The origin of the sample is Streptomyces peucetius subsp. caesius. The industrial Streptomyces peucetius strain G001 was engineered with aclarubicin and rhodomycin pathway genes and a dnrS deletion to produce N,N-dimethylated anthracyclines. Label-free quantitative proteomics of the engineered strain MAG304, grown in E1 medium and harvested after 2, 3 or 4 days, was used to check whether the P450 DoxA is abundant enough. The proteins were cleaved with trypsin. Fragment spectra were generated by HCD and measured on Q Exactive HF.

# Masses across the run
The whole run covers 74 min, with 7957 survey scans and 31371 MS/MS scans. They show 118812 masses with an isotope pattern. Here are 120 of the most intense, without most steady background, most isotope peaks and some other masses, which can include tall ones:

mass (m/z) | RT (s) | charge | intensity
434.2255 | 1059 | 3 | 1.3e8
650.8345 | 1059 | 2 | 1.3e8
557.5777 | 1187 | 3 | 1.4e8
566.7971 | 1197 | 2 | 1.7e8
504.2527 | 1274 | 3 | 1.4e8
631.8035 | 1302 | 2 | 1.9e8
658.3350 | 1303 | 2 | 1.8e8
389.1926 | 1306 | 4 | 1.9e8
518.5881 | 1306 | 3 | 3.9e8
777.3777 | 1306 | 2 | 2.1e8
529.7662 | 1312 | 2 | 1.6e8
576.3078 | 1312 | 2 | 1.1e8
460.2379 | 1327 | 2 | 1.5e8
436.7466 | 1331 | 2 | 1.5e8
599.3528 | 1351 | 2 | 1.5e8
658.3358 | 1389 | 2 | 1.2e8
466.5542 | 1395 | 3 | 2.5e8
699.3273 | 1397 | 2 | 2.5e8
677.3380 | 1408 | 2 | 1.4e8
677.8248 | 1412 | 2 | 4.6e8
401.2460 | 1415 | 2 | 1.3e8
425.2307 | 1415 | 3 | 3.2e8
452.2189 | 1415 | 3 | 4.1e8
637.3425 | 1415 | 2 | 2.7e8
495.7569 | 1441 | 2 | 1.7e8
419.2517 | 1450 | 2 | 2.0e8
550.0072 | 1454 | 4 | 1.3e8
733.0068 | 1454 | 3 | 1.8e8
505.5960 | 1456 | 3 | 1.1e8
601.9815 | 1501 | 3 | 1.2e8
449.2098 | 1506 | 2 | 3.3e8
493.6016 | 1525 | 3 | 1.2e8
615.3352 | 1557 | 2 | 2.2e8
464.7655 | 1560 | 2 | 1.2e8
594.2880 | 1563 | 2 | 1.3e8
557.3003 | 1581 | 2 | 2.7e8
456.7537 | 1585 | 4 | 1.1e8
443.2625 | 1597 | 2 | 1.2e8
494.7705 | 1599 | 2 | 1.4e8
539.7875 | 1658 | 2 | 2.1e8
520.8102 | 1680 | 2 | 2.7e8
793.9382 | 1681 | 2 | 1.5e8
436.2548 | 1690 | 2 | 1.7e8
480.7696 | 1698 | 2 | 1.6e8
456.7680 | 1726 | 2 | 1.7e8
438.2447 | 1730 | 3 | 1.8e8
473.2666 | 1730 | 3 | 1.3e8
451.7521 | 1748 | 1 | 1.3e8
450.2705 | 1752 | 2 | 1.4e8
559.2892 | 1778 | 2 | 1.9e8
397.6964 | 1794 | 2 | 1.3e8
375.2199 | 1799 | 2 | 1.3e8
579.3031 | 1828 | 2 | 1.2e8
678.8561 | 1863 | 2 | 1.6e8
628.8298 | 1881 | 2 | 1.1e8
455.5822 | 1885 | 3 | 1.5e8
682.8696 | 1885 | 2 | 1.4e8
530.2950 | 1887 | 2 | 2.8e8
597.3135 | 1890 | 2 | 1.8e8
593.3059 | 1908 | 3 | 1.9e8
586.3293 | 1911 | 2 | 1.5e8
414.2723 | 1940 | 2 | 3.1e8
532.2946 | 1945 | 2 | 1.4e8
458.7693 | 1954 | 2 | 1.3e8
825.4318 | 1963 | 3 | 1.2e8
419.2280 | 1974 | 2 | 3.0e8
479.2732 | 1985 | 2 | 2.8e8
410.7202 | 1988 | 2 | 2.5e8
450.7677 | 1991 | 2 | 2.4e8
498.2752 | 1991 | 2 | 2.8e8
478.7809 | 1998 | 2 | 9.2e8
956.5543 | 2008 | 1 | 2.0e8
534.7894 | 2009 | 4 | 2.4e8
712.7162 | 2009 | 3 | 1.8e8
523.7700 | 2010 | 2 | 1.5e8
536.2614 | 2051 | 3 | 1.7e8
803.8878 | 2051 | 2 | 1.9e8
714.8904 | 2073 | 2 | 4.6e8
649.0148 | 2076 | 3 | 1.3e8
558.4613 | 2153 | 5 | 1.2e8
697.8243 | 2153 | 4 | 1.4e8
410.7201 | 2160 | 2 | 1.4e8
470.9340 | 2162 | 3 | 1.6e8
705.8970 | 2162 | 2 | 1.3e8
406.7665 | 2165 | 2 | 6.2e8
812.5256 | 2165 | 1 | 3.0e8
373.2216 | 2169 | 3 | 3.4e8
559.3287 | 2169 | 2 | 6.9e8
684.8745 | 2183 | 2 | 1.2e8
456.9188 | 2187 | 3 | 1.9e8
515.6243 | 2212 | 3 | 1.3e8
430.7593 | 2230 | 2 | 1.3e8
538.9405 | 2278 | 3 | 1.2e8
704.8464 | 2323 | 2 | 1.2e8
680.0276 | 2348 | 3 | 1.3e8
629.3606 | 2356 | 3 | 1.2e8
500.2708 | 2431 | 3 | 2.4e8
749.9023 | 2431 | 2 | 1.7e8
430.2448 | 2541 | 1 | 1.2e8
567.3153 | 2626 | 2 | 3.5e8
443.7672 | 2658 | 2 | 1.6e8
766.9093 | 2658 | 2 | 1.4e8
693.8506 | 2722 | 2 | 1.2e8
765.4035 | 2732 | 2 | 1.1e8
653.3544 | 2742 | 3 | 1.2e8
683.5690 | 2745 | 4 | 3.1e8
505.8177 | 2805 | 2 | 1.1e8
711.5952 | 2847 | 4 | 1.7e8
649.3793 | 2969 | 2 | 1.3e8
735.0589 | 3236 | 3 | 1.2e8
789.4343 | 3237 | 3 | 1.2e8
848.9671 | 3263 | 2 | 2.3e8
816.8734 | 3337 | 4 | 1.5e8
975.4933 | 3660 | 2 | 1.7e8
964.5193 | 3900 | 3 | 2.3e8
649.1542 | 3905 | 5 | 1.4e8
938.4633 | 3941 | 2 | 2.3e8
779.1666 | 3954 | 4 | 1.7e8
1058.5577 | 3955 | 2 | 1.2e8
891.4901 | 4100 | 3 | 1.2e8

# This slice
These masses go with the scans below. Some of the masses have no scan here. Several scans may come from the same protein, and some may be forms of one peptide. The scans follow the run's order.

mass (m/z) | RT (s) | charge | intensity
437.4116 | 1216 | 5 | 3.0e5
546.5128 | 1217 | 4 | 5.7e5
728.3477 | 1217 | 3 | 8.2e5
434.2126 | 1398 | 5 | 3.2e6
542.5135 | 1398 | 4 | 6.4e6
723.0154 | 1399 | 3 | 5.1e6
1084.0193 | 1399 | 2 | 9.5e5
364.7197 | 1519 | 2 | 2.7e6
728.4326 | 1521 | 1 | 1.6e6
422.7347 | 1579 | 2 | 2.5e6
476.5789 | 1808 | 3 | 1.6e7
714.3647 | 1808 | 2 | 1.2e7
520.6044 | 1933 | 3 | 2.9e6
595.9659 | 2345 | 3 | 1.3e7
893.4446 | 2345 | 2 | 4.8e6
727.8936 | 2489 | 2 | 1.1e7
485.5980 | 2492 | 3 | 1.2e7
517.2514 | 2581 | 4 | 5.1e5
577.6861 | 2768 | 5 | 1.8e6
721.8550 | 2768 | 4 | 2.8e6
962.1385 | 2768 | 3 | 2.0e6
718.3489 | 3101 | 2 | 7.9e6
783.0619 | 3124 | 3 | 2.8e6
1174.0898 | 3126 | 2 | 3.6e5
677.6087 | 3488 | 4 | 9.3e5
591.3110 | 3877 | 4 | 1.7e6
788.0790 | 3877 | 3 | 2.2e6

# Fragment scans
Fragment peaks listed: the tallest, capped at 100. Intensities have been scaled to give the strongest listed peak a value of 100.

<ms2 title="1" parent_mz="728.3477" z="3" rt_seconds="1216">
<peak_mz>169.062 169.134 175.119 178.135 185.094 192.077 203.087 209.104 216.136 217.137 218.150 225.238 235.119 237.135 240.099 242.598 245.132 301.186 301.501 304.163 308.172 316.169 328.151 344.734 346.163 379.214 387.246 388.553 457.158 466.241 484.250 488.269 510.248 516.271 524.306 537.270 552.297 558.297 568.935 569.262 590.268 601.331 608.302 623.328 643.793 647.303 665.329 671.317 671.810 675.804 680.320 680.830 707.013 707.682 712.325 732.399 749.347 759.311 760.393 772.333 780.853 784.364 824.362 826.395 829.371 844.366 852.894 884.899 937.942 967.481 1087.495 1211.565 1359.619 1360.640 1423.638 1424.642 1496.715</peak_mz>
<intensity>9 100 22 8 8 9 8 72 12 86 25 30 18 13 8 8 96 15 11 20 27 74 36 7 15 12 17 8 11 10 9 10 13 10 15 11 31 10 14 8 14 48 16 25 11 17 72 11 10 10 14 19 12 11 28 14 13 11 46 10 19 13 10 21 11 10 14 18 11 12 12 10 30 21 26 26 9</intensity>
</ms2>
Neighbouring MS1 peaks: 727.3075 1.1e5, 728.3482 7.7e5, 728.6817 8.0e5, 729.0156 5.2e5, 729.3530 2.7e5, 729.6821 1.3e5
Potential peptides:
1) LMAVHAHPDDESSKGAATM[+15.9949]AK (0.99)
Fragment annotation: 217.137 [a2], 218.150 [y2], 245.132 [b2], 301.186 [y3-CH4SO], 308.172 [internal AVH], 316.169 [b3], 346.163 [internal HAH], 457.158 [internal PDDE], 484.250 [y10++], 537.270 [y5], 552.297 [b5], 601.331 [y7-CH4SO], 608.302 [y6], 623.328 [b6], 665.329 [y7], 680.320 [y14-CH4SO++], 707.013 [precursor-CH4SO+++], 712.325 [y14++], 732.399 [a7], 760.393 [b7], 772.333 [y15-NH3++], 780.853 [y15++], 884.899 [y17++], 967.481 [y10], 1087.495 [b10], 1211.565 [y12], 1423.638 [y14], 1424.642 [y14 13C]

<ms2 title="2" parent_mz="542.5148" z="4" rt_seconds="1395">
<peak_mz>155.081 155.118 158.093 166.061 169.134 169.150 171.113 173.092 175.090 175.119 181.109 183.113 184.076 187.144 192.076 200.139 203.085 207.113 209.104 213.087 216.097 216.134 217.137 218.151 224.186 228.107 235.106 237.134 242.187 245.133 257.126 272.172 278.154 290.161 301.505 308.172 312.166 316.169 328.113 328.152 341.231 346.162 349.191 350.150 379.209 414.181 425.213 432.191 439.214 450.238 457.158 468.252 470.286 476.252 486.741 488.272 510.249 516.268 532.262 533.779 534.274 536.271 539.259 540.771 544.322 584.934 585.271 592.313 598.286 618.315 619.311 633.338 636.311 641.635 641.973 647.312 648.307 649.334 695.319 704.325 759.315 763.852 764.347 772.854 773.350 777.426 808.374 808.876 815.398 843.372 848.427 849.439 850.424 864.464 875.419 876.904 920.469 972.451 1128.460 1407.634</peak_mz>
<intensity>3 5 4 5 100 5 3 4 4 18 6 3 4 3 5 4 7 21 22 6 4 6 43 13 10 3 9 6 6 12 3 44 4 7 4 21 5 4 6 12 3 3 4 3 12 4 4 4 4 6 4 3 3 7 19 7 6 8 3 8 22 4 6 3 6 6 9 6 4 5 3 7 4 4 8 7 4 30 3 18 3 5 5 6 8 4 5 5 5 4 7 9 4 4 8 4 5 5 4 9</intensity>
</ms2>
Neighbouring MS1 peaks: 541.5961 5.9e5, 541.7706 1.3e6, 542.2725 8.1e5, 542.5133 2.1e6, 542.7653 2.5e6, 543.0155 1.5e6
Compared with scan 1, the neutral mass is about 15.99 Da lighter. Recurring here: that scan's b2, b3 and y2. Moved by the same mass, divided by the ion's charge: that scan's y6 to 592.313, y7 to 649.334, y10++ to 476.252, y14 to 1407.634, y14++ to 704.325.
Potential peptides:
1) LMAVHAHPDDESSKGAATMAK (0.99)
Fragment annotation: 200.139 [y2-H2O], 217.137 [a2], 218.151 [y2], 245.133 [b2], 308.172 [internal AVH], 312.166 [b6++], 316.169 [b3], 328.113 [internal PDD], 346.162 [internal HAH], 349.191 [y3], 379.209 [internal AVHA], 439.214 [internal MAVH], 450.238 [y4], 457.158 [internal PDDE], 476.252 [y10++], 486.741 [b9++], 532.262 [y11-NH3++], 539.259 [y16+++], 540.771 [y11++], 584.934 [y17+++], 585.271 [y17+++ 13C], 592.313 [y6], 598.286 [y12++], 641.635 [y19+++], 641.973 [y19+++ 13C], 649.334 [y7], 695.319 [y14-H2O++], 704.325 [y14++], 763.852 [y15-H2O++], 764.347 [y15-NH3++], 772.854 [y15++], 773.350 [y15++ 13C], 777.426 [y8], 808.374 [y16++], 808.876 [y16++ 13C], 864.464 [y9], 876.904 [y17++], 1407.634 [y14]

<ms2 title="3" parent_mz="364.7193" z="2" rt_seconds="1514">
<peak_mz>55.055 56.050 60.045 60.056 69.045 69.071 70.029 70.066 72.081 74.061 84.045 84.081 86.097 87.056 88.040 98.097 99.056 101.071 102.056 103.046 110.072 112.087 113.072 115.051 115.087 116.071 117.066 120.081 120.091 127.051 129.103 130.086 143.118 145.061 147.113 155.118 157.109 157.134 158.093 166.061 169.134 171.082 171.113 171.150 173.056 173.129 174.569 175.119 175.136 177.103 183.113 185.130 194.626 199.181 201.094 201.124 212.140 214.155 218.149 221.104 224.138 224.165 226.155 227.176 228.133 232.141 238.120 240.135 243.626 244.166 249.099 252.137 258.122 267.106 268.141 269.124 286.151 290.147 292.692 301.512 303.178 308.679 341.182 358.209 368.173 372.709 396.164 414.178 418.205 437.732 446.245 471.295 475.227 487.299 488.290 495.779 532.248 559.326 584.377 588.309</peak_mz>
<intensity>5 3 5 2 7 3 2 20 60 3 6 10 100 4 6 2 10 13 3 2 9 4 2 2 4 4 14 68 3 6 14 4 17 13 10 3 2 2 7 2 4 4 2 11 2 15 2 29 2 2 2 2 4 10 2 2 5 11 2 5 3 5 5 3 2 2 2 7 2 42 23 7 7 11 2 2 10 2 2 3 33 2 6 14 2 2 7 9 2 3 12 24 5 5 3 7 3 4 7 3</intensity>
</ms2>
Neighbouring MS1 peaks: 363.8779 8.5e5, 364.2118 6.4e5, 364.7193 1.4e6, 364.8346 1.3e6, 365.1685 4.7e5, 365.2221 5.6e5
Potential peptides:
1) GSILNPK (0.99)
Fragment annotation: 60.045 [S immonium], 70.066 [P immonium], 84.081 [K-NH3 immonium], 86.097 [L/I immonium], 87.056 [N immonium], 117.066 [a2], 127.051 [b2-H2O], 129.103 [y1-H2O], 130.086 [y1-NH3], 145.061 [b2], 147.113 [y1], 226.155 [y2-H2O], 240.135 [b3-H2O], 244.166 [y2], 292.692 [y5++], 341.182 [y3-NH3], 358.209 [y3], 471.295 [y4], 584.377 [y5]

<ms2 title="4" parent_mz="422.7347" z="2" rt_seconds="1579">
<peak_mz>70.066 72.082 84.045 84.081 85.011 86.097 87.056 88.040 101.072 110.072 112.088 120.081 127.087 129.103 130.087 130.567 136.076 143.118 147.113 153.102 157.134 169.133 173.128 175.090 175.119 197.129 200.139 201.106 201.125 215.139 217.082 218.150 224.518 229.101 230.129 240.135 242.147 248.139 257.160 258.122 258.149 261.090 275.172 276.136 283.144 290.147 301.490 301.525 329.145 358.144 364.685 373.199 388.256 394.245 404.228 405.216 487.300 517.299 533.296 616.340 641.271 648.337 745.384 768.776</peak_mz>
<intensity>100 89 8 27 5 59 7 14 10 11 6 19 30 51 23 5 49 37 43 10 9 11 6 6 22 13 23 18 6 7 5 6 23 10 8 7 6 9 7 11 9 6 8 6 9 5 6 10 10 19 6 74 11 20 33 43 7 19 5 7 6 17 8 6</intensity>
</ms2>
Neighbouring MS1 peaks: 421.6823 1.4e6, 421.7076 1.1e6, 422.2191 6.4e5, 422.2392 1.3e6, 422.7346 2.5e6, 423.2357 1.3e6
Potential peptides:
1) VPMEIQK (0.99)
Fragment annotation: 70.066 [P immonium], 72.082 [V immonium], 84.045 [E-H2O immonium], 84.081 [K-NH3 immonium], 86.097 [L/I immonium], 101.072 [Q immonium], 129.103 [y1-H2O], 130.087 [y1-NH3], 147.113 [y1], 169.133 [a2], 197.129 [b2], 201.106 [internal PM-CO], 229.101 [internal PM], 257.160 [y2-H2O], 258.149 [y2-NH3], 261.090 [internal ME], 275.172 [y2], 358.144 [internal PME], 364.685 [y6-NH3++], 373.199 [y6++], 388.256 [y3], 517.299 [y4], 648.337 [y5], 745.384 [y6]

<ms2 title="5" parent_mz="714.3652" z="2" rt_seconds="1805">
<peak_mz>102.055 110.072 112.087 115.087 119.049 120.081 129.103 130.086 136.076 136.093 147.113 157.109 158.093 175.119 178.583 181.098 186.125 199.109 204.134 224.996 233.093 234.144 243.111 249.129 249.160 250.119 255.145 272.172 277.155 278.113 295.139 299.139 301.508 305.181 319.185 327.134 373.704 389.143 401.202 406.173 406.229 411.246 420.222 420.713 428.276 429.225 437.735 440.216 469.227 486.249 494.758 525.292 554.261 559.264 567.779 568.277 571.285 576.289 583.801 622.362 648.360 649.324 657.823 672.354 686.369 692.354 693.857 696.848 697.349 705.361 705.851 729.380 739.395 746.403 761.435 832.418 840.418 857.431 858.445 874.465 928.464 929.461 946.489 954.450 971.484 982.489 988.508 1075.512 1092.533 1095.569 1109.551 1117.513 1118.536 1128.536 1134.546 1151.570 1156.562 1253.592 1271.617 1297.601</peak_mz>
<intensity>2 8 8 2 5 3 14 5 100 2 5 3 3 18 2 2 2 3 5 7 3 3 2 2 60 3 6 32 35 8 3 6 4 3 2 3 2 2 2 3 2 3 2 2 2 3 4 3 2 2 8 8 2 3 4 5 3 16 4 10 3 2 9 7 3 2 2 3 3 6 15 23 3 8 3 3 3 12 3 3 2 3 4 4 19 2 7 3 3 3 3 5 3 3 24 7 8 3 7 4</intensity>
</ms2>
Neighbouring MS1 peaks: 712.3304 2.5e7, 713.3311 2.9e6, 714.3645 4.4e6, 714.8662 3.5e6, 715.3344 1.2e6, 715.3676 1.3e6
Potential peptides:
1) LYYNQGFNRPR (0.99)
Fragment annotation: 112.087 [R-NH3 immonium], 120.081 [F immonium], 136.076 [Y immonium], 157.109 [y1-H2O], 158.093 [y1-NH3], 175.119 [y1], 243.111 [internal NQ], 249.160 [a2], 250.119 [internal YN-CO], 255.145 [y2-NH3], 272.172 [y2], 277.155 [b2], 278.113 [internal YN], 299.139 [internal YY-CO], 327.134 [internal YY], 373.704 [y6++], 406.173 [internal YNQ], 411.246 [y3-NH3], 428.276 [y3], 429.225 [y7-NH3++], 437.735 [y7++], 440.216 [b3], 486.249 [y8-NH3++], 494.758 [y8++], 525.292 [y4-NH3], 554.261 [b4], 567.779 [y9-NH3++], 568.277 [y9-NH3++ 13C], 576.289 [y9++], 657.823 [y10++], 672.354 [y5-NH3], 705.361 [precursor-H2O++], 705.851 [precursor-NH3++], 729.380 [y6-NH3], 746.403 [y6], 857.431 [y7-NH3], 874.465 [y7], 971.484 [y8-NH3], 988.508 [y8], 1134.546 [y9-NH3], 1151.570 [y9], 1156.562 [b9], 1253.592 [b10], 1297.601 [y10-NH3]

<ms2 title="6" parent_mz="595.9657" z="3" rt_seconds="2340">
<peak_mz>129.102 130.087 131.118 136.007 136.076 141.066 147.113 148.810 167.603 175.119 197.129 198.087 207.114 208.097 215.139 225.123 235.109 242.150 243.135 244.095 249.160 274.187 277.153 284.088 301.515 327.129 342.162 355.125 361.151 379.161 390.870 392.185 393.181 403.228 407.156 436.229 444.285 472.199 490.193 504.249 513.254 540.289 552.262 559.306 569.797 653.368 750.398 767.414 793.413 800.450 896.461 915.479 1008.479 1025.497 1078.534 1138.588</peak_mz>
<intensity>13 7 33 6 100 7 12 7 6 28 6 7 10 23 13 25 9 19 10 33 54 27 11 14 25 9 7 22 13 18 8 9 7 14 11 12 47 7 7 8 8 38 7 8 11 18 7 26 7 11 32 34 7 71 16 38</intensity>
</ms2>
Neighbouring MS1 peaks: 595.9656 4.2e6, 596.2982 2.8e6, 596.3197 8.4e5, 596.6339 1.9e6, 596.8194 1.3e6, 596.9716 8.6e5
Potential peptides:
1) LQGDAYIEENIHEVR (0.99)
Fragment annotation: 136.076 [Y immonium], 175.119 [y1], 207.114 [internal AY-CO], 215.139 [internal IE-CO], 225.123 [b2-NH3], 235.109 [internal AY], 242.150 [b2], 243.135 [internal IE], 244.095 [internal EN], 274.187 [y2], 403.228 [y3], 407.156 [internal GDAY], 504.249 [y8-H2O++], 513.254 [y8++], 540.289 [y4], 569.797 [y9++], 653.368 [y5], 750.398 [y6-NH3], 767.414 [y6], 896.461 [y7], 1008.479 [y8-NH3], 1025.497 [y8], 1138.588 [y9]
Further peaks fit a co-eluting peptide: IYDLQDPSIK, charge 2, m/z 596.32; its peaks: 147.113 [y1], 277.153 [b2], 392.185 [b3], 444.285 [y4], 559.306 [y5], 800.450 [y7], 915.479 [y8]

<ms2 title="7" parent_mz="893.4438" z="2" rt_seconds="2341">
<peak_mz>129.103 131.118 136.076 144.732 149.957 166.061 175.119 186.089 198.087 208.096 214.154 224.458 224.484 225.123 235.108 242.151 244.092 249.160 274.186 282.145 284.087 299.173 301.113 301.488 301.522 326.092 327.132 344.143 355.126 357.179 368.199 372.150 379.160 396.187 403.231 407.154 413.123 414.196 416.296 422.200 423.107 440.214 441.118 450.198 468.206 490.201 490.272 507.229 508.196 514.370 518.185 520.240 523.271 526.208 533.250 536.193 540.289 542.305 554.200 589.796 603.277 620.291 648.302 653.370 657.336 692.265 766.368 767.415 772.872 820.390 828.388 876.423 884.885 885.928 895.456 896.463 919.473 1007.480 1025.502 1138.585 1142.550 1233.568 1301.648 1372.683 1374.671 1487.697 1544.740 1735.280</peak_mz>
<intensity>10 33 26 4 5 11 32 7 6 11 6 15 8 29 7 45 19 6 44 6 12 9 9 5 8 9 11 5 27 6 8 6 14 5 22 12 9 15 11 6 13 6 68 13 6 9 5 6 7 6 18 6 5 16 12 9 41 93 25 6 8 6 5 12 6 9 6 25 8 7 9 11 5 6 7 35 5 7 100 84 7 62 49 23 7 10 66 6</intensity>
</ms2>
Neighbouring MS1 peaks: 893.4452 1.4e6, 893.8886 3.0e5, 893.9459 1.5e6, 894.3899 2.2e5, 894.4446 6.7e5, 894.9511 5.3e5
Same neutral mass as scan 6, at another charge and at about the same time. The peaks in common include that scan's y2, y3, y4, y5, y6, y7, y8 and y9.
Potential peptides:
1) LQGDAYIEENIHEVR (0.99)
Fragment annotation: 136.076 [Y immonium], 175.119 [y1], 186.089 [internal QG], 214.154 [a2], 225.123 [b2-NH3], 235.108 [internal AY], 242.151 [b2], 244.092 [internal EN], 274.186 [y2], 282.145 [b3-NH3], 299.173 [b3], 301.113 [internal QGD], 357.179 [internal ENI], 372.150 [internal QGDA], 396.187 [b4-H2O], 403.231 [y3], 407.154 [internal GDAY], 414.196 [b4], 440.214 [y7-NH3++], 468.206 [b5-NH3], 523.271 [y4-NH3], 540.289 [y4], 648.302 [b6], 653.370 [y5], 767.415 [y6], 772.872 [y13++], 828.388 [y14-NH3++], 896.463 [y7], 1007.480 [y8-H2O], 1025.502 [y8], 1138.585 [y9], 1301.648 [y10], 1372.683 [y11], 1487.697 [y12], 1544.740 [y13]

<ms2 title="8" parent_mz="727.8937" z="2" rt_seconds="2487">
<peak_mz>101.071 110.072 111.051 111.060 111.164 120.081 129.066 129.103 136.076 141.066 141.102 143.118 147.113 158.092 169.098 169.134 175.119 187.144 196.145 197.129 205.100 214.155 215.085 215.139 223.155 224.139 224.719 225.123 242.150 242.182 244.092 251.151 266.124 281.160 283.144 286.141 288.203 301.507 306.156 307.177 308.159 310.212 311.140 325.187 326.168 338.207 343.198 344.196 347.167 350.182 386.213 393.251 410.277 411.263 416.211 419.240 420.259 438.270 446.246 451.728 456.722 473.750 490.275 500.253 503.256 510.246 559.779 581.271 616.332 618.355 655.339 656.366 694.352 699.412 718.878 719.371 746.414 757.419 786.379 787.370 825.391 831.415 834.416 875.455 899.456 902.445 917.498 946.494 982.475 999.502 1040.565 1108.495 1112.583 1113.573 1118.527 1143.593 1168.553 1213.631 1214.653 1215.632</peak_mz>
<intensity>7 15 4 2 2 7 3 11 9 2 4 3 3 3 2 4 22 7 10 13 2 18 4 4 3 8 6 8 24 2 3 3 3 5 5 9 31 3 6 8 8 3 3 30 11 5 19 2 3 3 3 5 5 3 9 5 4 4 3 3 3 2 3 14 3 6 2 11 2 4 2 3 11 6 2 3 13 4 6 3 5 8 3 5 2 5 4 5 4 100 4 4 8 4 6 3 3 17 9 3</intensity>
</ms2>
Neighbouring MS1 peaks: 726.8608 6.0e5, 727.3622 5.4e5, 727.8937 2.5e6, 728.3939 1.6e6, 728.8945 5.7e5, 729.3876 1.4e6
Potential peptides:
1) QLTIPAHLAYGDR (0.99)
Fragment annotation: 101.071 [a1], 110.072 [H immonium], 136.076 [Y immonium], 141.102 [internal PA-CO], 158.092 [y1-NH3], 169.098 [internal PA], 175.119 [y1], 187.144 [internal LT-CO], 197.129 [internal LT-H2O], 214.155 [a2], 215.139 [internal LT], 223.155 [internal HL-CO], 224.139 [b2-H2O], 225.123 [b2-NH3], 242.150 [b2], 251.151 [internal HL], 306.156 [internal PAH], 325.187 [b3-H2O], 326.168 [b3-NH3], 343.198 [b3], 347.167 [y3], 416.211 [y7++], 419.240 [internal IPAH], 438.270 [b4-H2O], 451.728 [y8++], 490.275 [internal PAHLA], 500.253 [y9++], 581.271 [y5], 694.352 [y6], 718.878 [precursor-H2O++], 719.371 [precursor-NH3++], 831.415 [y7], 902.445 [y8], 982.475 [y9-NH3], 999.502 [y9], 1112.583 [y10], 1213.631 [y11]

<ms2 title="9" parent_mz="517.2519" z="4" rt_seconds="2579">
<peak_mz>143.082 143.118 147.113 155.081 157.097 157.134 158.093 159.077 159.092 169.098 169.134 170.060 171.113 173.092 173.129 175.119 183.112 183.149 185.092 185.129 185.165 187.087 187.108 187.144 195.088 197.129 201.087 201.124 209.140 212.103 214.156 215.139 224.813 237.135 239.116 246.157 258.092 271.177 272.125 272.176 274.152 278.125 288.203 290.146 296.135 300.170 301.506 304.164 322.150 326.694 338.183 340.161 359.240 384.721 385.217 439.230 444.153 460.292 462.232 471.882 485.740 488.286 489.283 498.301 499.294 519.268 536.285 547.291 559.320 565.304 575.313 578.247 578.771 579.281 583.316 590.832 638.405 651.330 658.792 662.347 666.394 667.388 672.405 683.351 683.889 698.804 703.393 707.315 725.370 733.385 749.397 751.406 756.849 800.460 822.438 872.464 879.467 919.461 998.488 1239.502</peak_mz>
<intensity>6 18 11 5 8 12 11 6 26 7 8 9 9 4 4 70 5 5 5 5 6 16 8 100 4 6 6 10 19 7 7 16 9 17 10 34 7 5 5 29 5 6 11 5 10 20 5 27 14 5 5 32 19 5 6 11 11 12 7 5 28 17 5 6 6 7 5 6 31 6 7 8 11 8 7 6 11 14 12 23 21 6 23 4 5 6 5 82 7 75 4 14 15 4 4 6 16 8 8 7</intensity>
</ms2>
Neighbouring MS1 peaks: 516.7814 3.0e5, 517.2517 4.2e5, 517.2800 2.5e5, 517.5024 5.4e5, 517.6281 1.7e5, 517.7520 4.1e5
Potential peptides:
1) TLTTHVPC[+57.0215]ADFFETRDR (0.99)
Fragment annotation: 158.093 [y1-NH3], 175.119 [y1], 187.144 [a2], 197.129 [b2-H2O], 215.139 [b2], 274.152 [y4++], 290.146 [y2], 322.150 [internal TTH-H2O], 338.183 [internal THV], 340.161 [internal TTH], 439.230 [internal TTHV], 444.153 [internal PC[+57.0215]AD], 471.882 [y11+++], 485.740 [y7++], 536.285 [b5-H2O], 547.291 [y4], 578.771 [y9++], 658.792 [y10++], 698.804 [y11-NH3++], 707.315 [y11++], 756.849 [y12++]
Further peaks fit a co-eluting peptide: LWASLTDAR, charge 2, m/z 516.78; its peaks: 246.157 [y2], 300.170 [b2], 462.232 [y4], 575.313 [y5], 662.347 [y6], 733.385 [y7], 919.461 [y8]

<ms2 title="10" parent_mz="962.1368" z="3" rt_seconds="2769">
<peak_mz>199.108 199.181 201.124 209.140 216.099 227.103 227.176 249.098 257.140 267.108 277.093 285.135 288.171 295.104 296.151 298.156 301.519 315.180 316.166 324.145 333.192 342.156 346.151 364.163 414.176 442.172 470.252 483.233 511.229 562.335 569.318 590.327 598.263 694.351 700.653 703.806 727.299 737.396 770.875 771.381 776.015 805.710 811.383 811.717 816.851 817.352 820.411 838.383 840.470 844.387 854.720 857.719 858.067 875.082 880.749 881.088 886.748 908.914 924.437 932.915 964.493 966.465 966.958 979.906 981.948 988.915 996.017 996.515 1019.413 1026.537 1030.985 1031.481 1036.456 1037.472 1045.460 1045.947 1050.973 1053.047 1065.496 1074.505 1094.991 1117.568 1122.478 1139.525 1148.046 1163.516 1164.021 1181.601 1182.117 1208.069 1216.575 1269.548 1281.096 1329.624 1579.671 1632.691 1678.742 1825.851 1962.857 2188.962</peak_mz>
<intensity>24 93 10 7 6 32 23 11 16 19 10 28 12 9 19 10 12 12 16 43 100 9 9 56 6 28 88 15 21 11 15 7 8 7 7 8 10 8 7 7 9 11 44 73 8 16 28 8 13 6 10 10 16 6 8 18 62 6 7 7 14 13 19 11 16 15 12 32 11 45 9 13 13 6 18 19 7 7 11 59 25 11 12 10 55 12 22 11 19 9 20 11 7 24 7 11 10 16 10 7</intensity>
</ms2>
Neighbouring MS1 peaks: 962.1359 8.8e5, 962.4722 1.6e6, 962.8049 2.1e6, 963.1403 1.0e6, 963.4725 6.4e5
Potential peptides:
1) LLPEHFSEYEVREGGDGEGTLVHWK (0.99)
Fragment annotation: 199.181 [a2], 227.176 [b2], 315.180 [y2-H2O], 316.166 [y2-NH3], 333.192 [y2], 346.151 [internal PEH-H2O], 364.163 [internal PEH], 414.176 [internal EHF], 470.252 [y3], 511.229 [internal PEHF], 562.335 [a5], 569.318 [y4], 590.327 [b5], 598.263 [internal PEHFS], 737.396 [b6], 770.875 [y14++], 771.381 [y14++ 13C], 820.411 [y15++], 840.470 [y7], 886.748 [y23+++], 924.437 [y24+++], 966.465 [y17++], 1026.537 [y9], 1030.985 [y18++], 1031.481 [y18++ 13C], 1065.496 [y19-H2O++], 1074.505 [y19++], 1139.525 [y20-NH3++], 1148.046 [y20++], 1208.069 [b22++], 1216.575 [y21++], 1281.096 [y22++], 1329.624 [y23++]

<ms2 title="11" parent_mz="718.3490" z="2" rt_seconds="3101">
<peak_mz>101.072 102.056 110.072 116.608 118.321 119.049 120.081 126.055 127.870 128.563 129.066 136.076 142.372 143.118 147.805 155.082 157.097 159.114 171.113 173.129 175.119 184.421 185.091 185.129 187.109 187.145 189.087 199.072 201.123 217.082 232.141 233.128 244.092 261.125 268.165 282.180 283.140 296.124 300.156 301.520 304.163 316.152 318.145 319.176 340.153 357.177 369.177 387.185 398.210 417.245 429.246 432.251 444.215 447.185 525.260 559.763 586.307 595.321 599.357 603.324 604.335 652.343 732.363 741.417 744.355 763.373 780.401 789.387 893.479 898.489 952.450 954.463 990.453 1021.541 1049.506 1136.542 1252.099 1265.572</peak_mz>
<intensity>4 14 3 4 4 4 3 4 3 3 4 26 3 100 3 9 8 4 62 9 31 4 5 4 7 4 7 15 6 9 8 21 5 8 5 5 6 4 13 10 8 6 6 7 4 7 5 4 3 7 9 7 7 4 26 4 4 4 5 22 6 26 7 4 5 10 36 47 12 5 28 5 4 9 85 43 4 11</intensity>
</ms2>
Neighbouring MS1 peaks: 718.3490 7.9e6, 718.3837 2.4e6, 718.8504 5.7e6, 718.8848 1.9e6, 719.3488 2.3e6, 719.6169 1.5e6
Potential peptides:
1) GLESPYGEWLER (0.99)
Fragment annotation: 102.056 [E immonium], 136.076 [Y immonium], 143.118 [a2], 157.097 [internal SP-CO], 171.113 [b2], 175.119 [y1], 185.091 [internal SP], 189.087 [internal ES-CO], 199.072 [internal ES-H2O], 217.082 [internal ES], 233.128 [internal PY-CO], 261.125 [internal PY], 300.156 [b3], 304.163 [y2], 318.145 [internal PYG], 369.177 [b4-H2O], 387.185 [b4], 417.245 [y3], 447.185 [internal PYGE], 525.260 [y8++], 559.763 [y9-H2O++], 586.307 [y4-NH3], 603.324 [y4], 732.363 [y5], 789.387 [y6], 952.450 [y7], 1049.506 [y8], 1136.542 [y9], 1265.572 [y10]
Further peaks fit a co-eluting peptide: VSLDQIQGYLGSR, charge 2, m/z 718.38; its peaks: 187.109 [b2], 595.321 [y5], 652.343 [y6], 780.401 [y7], 893.479 [y8], 1021.541 [y9]

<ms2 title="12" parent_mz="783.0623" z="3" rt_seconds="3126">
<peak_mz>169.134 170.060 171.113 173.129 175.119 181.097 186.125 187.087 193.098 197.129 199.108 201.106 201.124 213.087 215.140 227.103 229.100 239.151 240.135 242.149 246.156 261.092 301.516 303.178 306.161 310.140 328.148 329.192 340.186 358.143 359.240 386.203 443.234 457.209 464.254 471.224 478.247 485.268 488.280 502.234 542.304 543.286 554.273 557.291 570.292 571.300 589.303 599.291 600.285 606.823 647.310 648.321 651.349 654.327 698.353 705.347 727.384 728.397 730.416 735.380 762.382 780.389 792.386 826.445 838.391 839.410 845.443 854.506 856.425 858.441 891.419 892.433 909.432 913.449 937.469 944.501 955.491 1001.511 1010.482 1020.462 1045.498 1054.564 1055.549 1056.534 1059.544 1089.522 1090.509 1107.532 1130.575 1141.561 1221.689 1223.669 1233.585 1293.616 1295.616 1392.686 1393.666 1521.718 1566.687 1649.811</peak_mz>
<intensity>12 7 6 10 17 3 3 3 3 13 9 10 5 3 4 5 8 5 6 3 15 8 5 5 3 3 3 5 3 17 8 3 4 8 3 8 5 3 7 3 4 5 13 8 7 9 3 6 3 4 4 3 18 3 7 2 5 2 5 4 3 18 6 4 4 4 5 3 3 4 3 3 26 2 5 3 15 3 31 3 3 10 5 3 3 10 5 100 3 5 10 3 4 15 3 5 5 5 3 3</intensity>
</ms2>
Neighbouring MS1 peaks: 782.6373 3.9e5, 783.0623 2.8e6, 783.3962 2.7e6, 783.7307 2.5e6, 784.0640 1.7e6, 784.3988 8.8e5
Potential peptides:
1) VPMEIQKEVWPTEEYELAR (0.99)
Fragment annotation: 169.134 [a2], 171.113 [internal PT-CO], 175.119 [y1], 181.097 [internal PT-H2O], 197.129 [b2], 199.108 [internal PT], 201.106 [internal PM-CO], 229.100 [internal PM], 242.149 [internal IQ], 246.156 [y2], 261.092 [internal ME], 310.140 [internal PTE-H2O], 328.148 [internal PTE], 358.143 [internal PME], 359.240 [y3], 386.203 [internal QKE], 457.209 [b4], 471.224 [internal PMEI], 478.247 [b8++], 488.280 [y4], 502.234 [internal MEIQ], 542.304 [a5], 554.273 [y9++], 570.292 [b5], 599.291 [internal PMEIQ], 647.310 [y10++], 651.349 [y5], 698.353 [b6], 727.384 [internal PMEIQK], 762.382 [y6-H2O], 780.389 [y6], 826.445 [b7], 891.419 [y7-H2O], 909.432 [y7], 937.469 [b8-H2O], 955.491 [b8], 1001.511 [y16-H2O++], 1010.482 [y8], 1054.564 [b9], 1089.522 [y9-H2O], 1090.509 [y9-NH3], 1107.532 [y9], 1293.616 [y10], 1392.686 [y11], 1521.718 [y12], 1649.811 [y13]

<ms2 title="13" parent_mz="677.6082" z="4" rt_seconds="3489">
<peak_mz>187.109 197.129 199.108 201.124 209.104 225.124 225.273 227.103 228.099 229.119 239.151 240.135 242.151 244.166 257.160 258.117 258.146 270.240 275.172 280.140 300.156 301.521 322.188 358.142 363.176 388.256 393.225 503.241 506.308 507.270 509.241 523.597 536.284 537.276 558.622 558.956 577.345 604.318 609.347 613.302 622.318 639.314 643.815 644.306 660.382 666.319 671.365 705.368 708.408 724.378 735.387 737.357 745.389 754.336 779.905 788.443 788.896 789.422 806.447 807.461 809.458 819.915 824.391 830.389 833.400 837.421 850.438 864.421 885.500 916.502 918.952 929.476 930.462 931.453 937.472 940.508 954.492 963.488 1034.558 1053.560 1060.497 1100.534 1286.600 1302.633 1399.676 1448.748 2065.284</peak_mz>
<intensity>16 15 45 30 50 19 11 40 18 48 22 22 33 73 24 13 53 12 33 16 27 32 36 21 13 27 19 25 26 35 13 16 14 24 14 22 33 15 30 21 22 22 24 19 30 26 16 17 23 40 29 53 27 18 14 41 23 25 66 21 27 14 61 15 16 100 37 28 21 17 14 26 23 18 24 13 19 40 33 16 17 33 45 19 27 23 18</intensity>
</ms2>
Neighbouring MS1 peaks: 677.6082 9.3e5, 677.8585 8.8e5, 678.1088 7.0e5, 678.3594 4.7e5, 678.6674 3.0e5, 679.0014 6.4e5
Compared with scan 4, this peptide measures about 1862.95 Da heavier. Recurring here: that scan's y2, y3 and y6.
Potential peptides:
1) ALIAHATQIDPEGGWFRVPMEIQK (0.90)
Fragment annotation: 257.160 [y2-H2O], 258.146 [y2-NH3], 275.172 [y2], 280.140 [internal AHA], 322.188 [internal IAH], 358.142 [internal PME], 388.256 [y3], 393.225 [internal IAHA], 506.308 [b5], 558.622 [y14+++], 558.956 [y14+++ 13C], 577.345 [b6], 622.318 [b12-NH3++], 660.382 [b7-H2O], 724.378 [y12++], 745.389 [y6], 779.905 [y13-H2O++], 788.443 [b8-H2O], 788.896 [y13++], 789.422 [b8-NH3], 806.447 [b8], 837.421 [y14++], 1034.558 [b10]

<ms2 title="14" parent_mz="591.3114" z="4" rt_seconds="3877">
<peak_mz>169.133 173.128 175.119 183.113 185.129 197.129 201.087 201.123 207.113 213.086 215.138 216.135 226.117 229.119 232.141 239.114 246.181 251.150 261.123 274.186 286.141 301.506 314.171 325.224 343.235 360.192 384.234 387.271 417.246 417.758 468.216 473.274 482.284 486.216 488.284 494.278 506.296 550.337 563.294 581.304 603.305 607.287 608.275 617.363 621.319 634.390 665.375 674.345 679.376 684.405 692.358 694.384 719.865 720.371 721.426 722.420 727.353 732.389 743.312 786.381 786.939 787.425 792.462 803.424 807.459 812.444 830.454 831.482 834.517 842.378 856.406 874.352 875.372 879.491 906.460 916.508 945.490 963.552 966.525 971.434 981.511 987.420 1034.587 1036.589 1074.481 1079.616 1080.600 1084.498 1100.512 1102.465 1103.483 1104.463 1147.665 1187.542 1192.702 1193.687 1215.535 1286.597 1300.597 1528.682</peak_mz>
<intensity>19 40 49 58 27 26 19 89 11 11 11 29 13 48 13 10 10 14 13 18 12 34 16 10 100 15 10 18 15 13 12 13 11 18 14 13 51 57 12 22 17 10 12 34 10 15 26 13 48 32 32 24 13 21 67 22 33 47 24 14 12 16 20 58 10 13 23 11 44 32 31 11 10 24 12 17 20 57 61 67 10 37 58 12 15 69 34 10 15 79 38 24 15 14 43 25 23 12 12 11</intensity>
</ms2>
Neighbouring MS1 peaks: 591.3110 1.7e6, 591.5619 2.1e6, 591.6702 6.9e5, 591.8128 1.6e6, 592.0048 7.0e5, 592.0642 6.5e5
Potential peptides:
1) IDLNRPMDEMLAELSKYPVK (0.99)
Fragment annotation: 201.123 [a2], 229.119 [b2], 246.181 [y2], 314.171 [internal LAE], 325.224 [y3-H2O], 343.235 [y3], 360.192 [internal YPV], 384.234 [internal LNR], 417.758 [y7++], 473.274 [y8-H2O++], 482.284 [y8++], 488.284 [y4-H2O], 506.296 [y4], 608.275 [b10++], 617.363 [y5-NH3], 634.390 [y5], 674.345 [y17+++], 721.426 [y6], 834.517 [y7], 856.406 [b15-NH3++], 945.490 [y16-NH3++], 963.552 [y8], 1034.587 [y9], 1084.498 [b9], 1147.665 [y10], 1215.535 [b10]
Further peaks fit a co-eluting peptide: LAWETGQALADSLLER, charge 3, m/z 591.65; its peaks: 175.119 [y1], 185.129 [b2], 417.246 [y3], 732.389 [y6], 786.381 [b7], 803.424 [y7], 916.508 [y8]

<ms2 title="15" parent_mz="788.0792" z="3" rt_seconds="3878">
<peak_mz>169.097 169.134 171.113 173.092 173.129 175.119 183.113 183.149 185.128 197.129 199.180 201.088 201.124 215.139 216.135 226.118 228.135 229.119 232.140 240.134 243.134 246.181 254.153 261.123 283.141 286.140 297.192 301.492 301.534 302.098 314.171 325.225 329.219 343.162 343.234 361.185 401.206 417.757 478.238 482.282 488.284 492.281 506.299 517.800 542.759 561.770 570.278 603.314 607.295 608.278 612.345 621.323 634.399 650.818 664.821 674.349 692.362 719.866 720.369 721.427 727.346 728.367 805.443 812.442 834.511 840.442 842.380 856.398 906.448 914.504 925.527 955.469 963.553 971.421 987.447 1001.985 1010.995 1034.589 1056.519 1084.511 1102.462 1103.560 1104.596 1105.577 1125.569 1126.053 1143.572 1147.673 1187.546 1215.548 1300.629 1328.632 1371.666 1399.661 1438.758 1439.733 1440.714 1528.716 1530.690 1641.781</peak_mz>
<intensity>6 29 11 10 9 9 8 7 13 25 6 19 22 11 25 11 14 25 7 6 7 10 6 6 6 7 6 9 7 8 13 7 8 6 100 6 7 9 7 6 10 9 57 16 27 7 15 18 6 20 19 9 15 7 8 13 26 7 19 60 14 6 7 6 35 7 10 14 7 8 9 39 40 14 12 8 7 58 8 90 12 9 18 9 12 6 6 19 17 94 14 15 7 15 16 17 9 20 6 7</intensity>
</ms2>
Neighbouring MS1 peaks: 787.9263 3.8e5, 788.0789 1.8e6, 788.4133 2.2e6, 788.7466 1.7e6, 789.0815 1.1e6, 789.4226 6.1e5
Same neutral mass as scan 14, at another charge and at about the same time. The peaks in common include scan 14's y6, y7, y7++, y8, y8++, y9, y10 and y17+++.
Potential peptides:
1) IDLNRPMDEMLAELSKYPVK (0.99)
Fragment annotation: 169.134 [internal PV-CO], 173.092 [internal AE-CO], 185.128 [internal LA], 197.129 [internal PV], 201.088 [internal AE], 201.124 [a2], 215.139 [internal EL-CO], 216.135 [internal SK], 228.135 [internal LN], 229.119 [b2], 243.134 [internal EL], 246.181 [y2], 261.123 [internal YP], 314.171 [internal LAE], 325.225 [y3-H2O], 329.219 [internal LSK], 343.162 [internal DLN], 343.234 [y3], 401.206 [internal AELS], 417.757 [y7++], 478.238 [b8++], 482.282 [y8++], 488.284 [y4-H2O], 492.281 [internal LSKY], 506.299 [y4], 517.800 [y9++], 542.759 [b9++], 608.278 [b10++], 612.345 [b5], 634.399 [y5], 664.821 [b11++], 674.349 [y17+++], 721.427 [y6], 812.442 [a7], 834.511 [y7], 840.442 [b7], 856.398 [b15-NH3++], 955.469 [b8], 963.553 [y8], 1001.985 [b17-NH3++], 1034.589 [y9], 1056.519 [a9], 1084.511 [b9], 1147.673 [y10], 1215.548 [b10], 1328.632 [b11], 1399.661 [b12], 1528.716 [b13], 1641.781 [b14]

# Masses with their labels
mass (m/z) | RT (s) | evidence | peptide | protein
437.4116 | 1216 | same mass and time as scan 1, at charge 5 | LMAVHAHPDDESSKGAATM[+15.9949]AK | mca
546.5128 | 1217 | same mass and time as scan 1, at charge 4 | LMAVHAHPDDESSKGAATM[+15.9949]AK | mca
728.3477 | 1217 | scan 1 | LMAVHAHPDDESSKGAATM[+15.9949]AK | mca
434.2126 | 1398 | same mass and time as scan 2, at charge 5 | LMAVHAHPDDESSKGAATMAK | mca
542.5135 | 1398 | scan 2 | LMAVHAHPDDESSKGAATMAK | mca
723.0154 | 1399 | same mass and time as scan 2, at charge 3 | LMAVHAHPDDESSKGAATMAK | mca
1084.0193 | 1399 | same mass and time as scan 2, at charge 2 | LMAVHAHPDDESSKGAATMAK | mca
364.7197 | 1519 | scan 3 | GSILNPK | mca
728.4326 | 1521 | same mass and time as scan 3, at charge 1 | GSILNPK | mca
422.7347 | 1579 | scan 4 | VPMEIQK | mca
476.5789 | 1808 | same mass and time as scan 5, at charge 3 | LYYNQGFNRPR | mca
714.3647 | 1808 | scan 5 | LYYNQGFNRPR | mca
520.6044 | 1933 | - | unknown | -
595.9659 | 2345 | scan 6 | LQGDAYIEENIHEVR | mca
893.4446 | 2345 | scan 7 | LQGDAYIEENIHEVR | mca
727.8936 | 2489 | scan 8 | QLTIPAHLAYGDR | -
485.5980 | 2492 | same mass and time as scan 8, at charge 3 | QLTIPAHLAYGDR | -
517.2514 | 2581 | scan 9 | TLTTHVPC[+57.0215]ADFFETRDR | mca
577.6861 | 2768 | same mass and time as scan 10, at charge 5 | LLPEHFSEYEVREGGDGEGTLVHWK | -
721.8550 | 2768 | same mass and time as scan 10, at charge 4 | LLPEHFSEYEVREGGDGEGTLVHWK | -
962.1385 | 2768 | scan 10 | LLPEHFSEYEVREGGDGEGTLVHWK | -
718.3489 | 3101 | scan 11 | GLESPYGEWLER | mca
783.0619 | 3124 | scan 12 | VPMEIQKEVWPTEEYELAR | mca
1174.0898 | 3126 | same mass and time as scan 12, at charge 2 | VPMEIQKEVWPTEEYELAR | mca
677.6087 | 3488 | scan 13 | ALIAHATQIDPEGGWFRVPMEIQK | mca
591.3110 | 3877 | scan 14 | IDLNRPMDEMLAELSKYPVK | -
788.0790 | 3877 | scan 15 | IDLNRPMDEMLAELSKYPVK | -

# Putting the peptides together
- Scans 1, 2, 3, 4, 5, 6, 7, 9, 11, 12 and 13: 9 peptides of Mycothiol S-conjugate amidase (mca, A0ABY6IAR1). These scans cover residues 7-27, 46-67, 178-188, 200-211 and 221-273 of its 293 residues.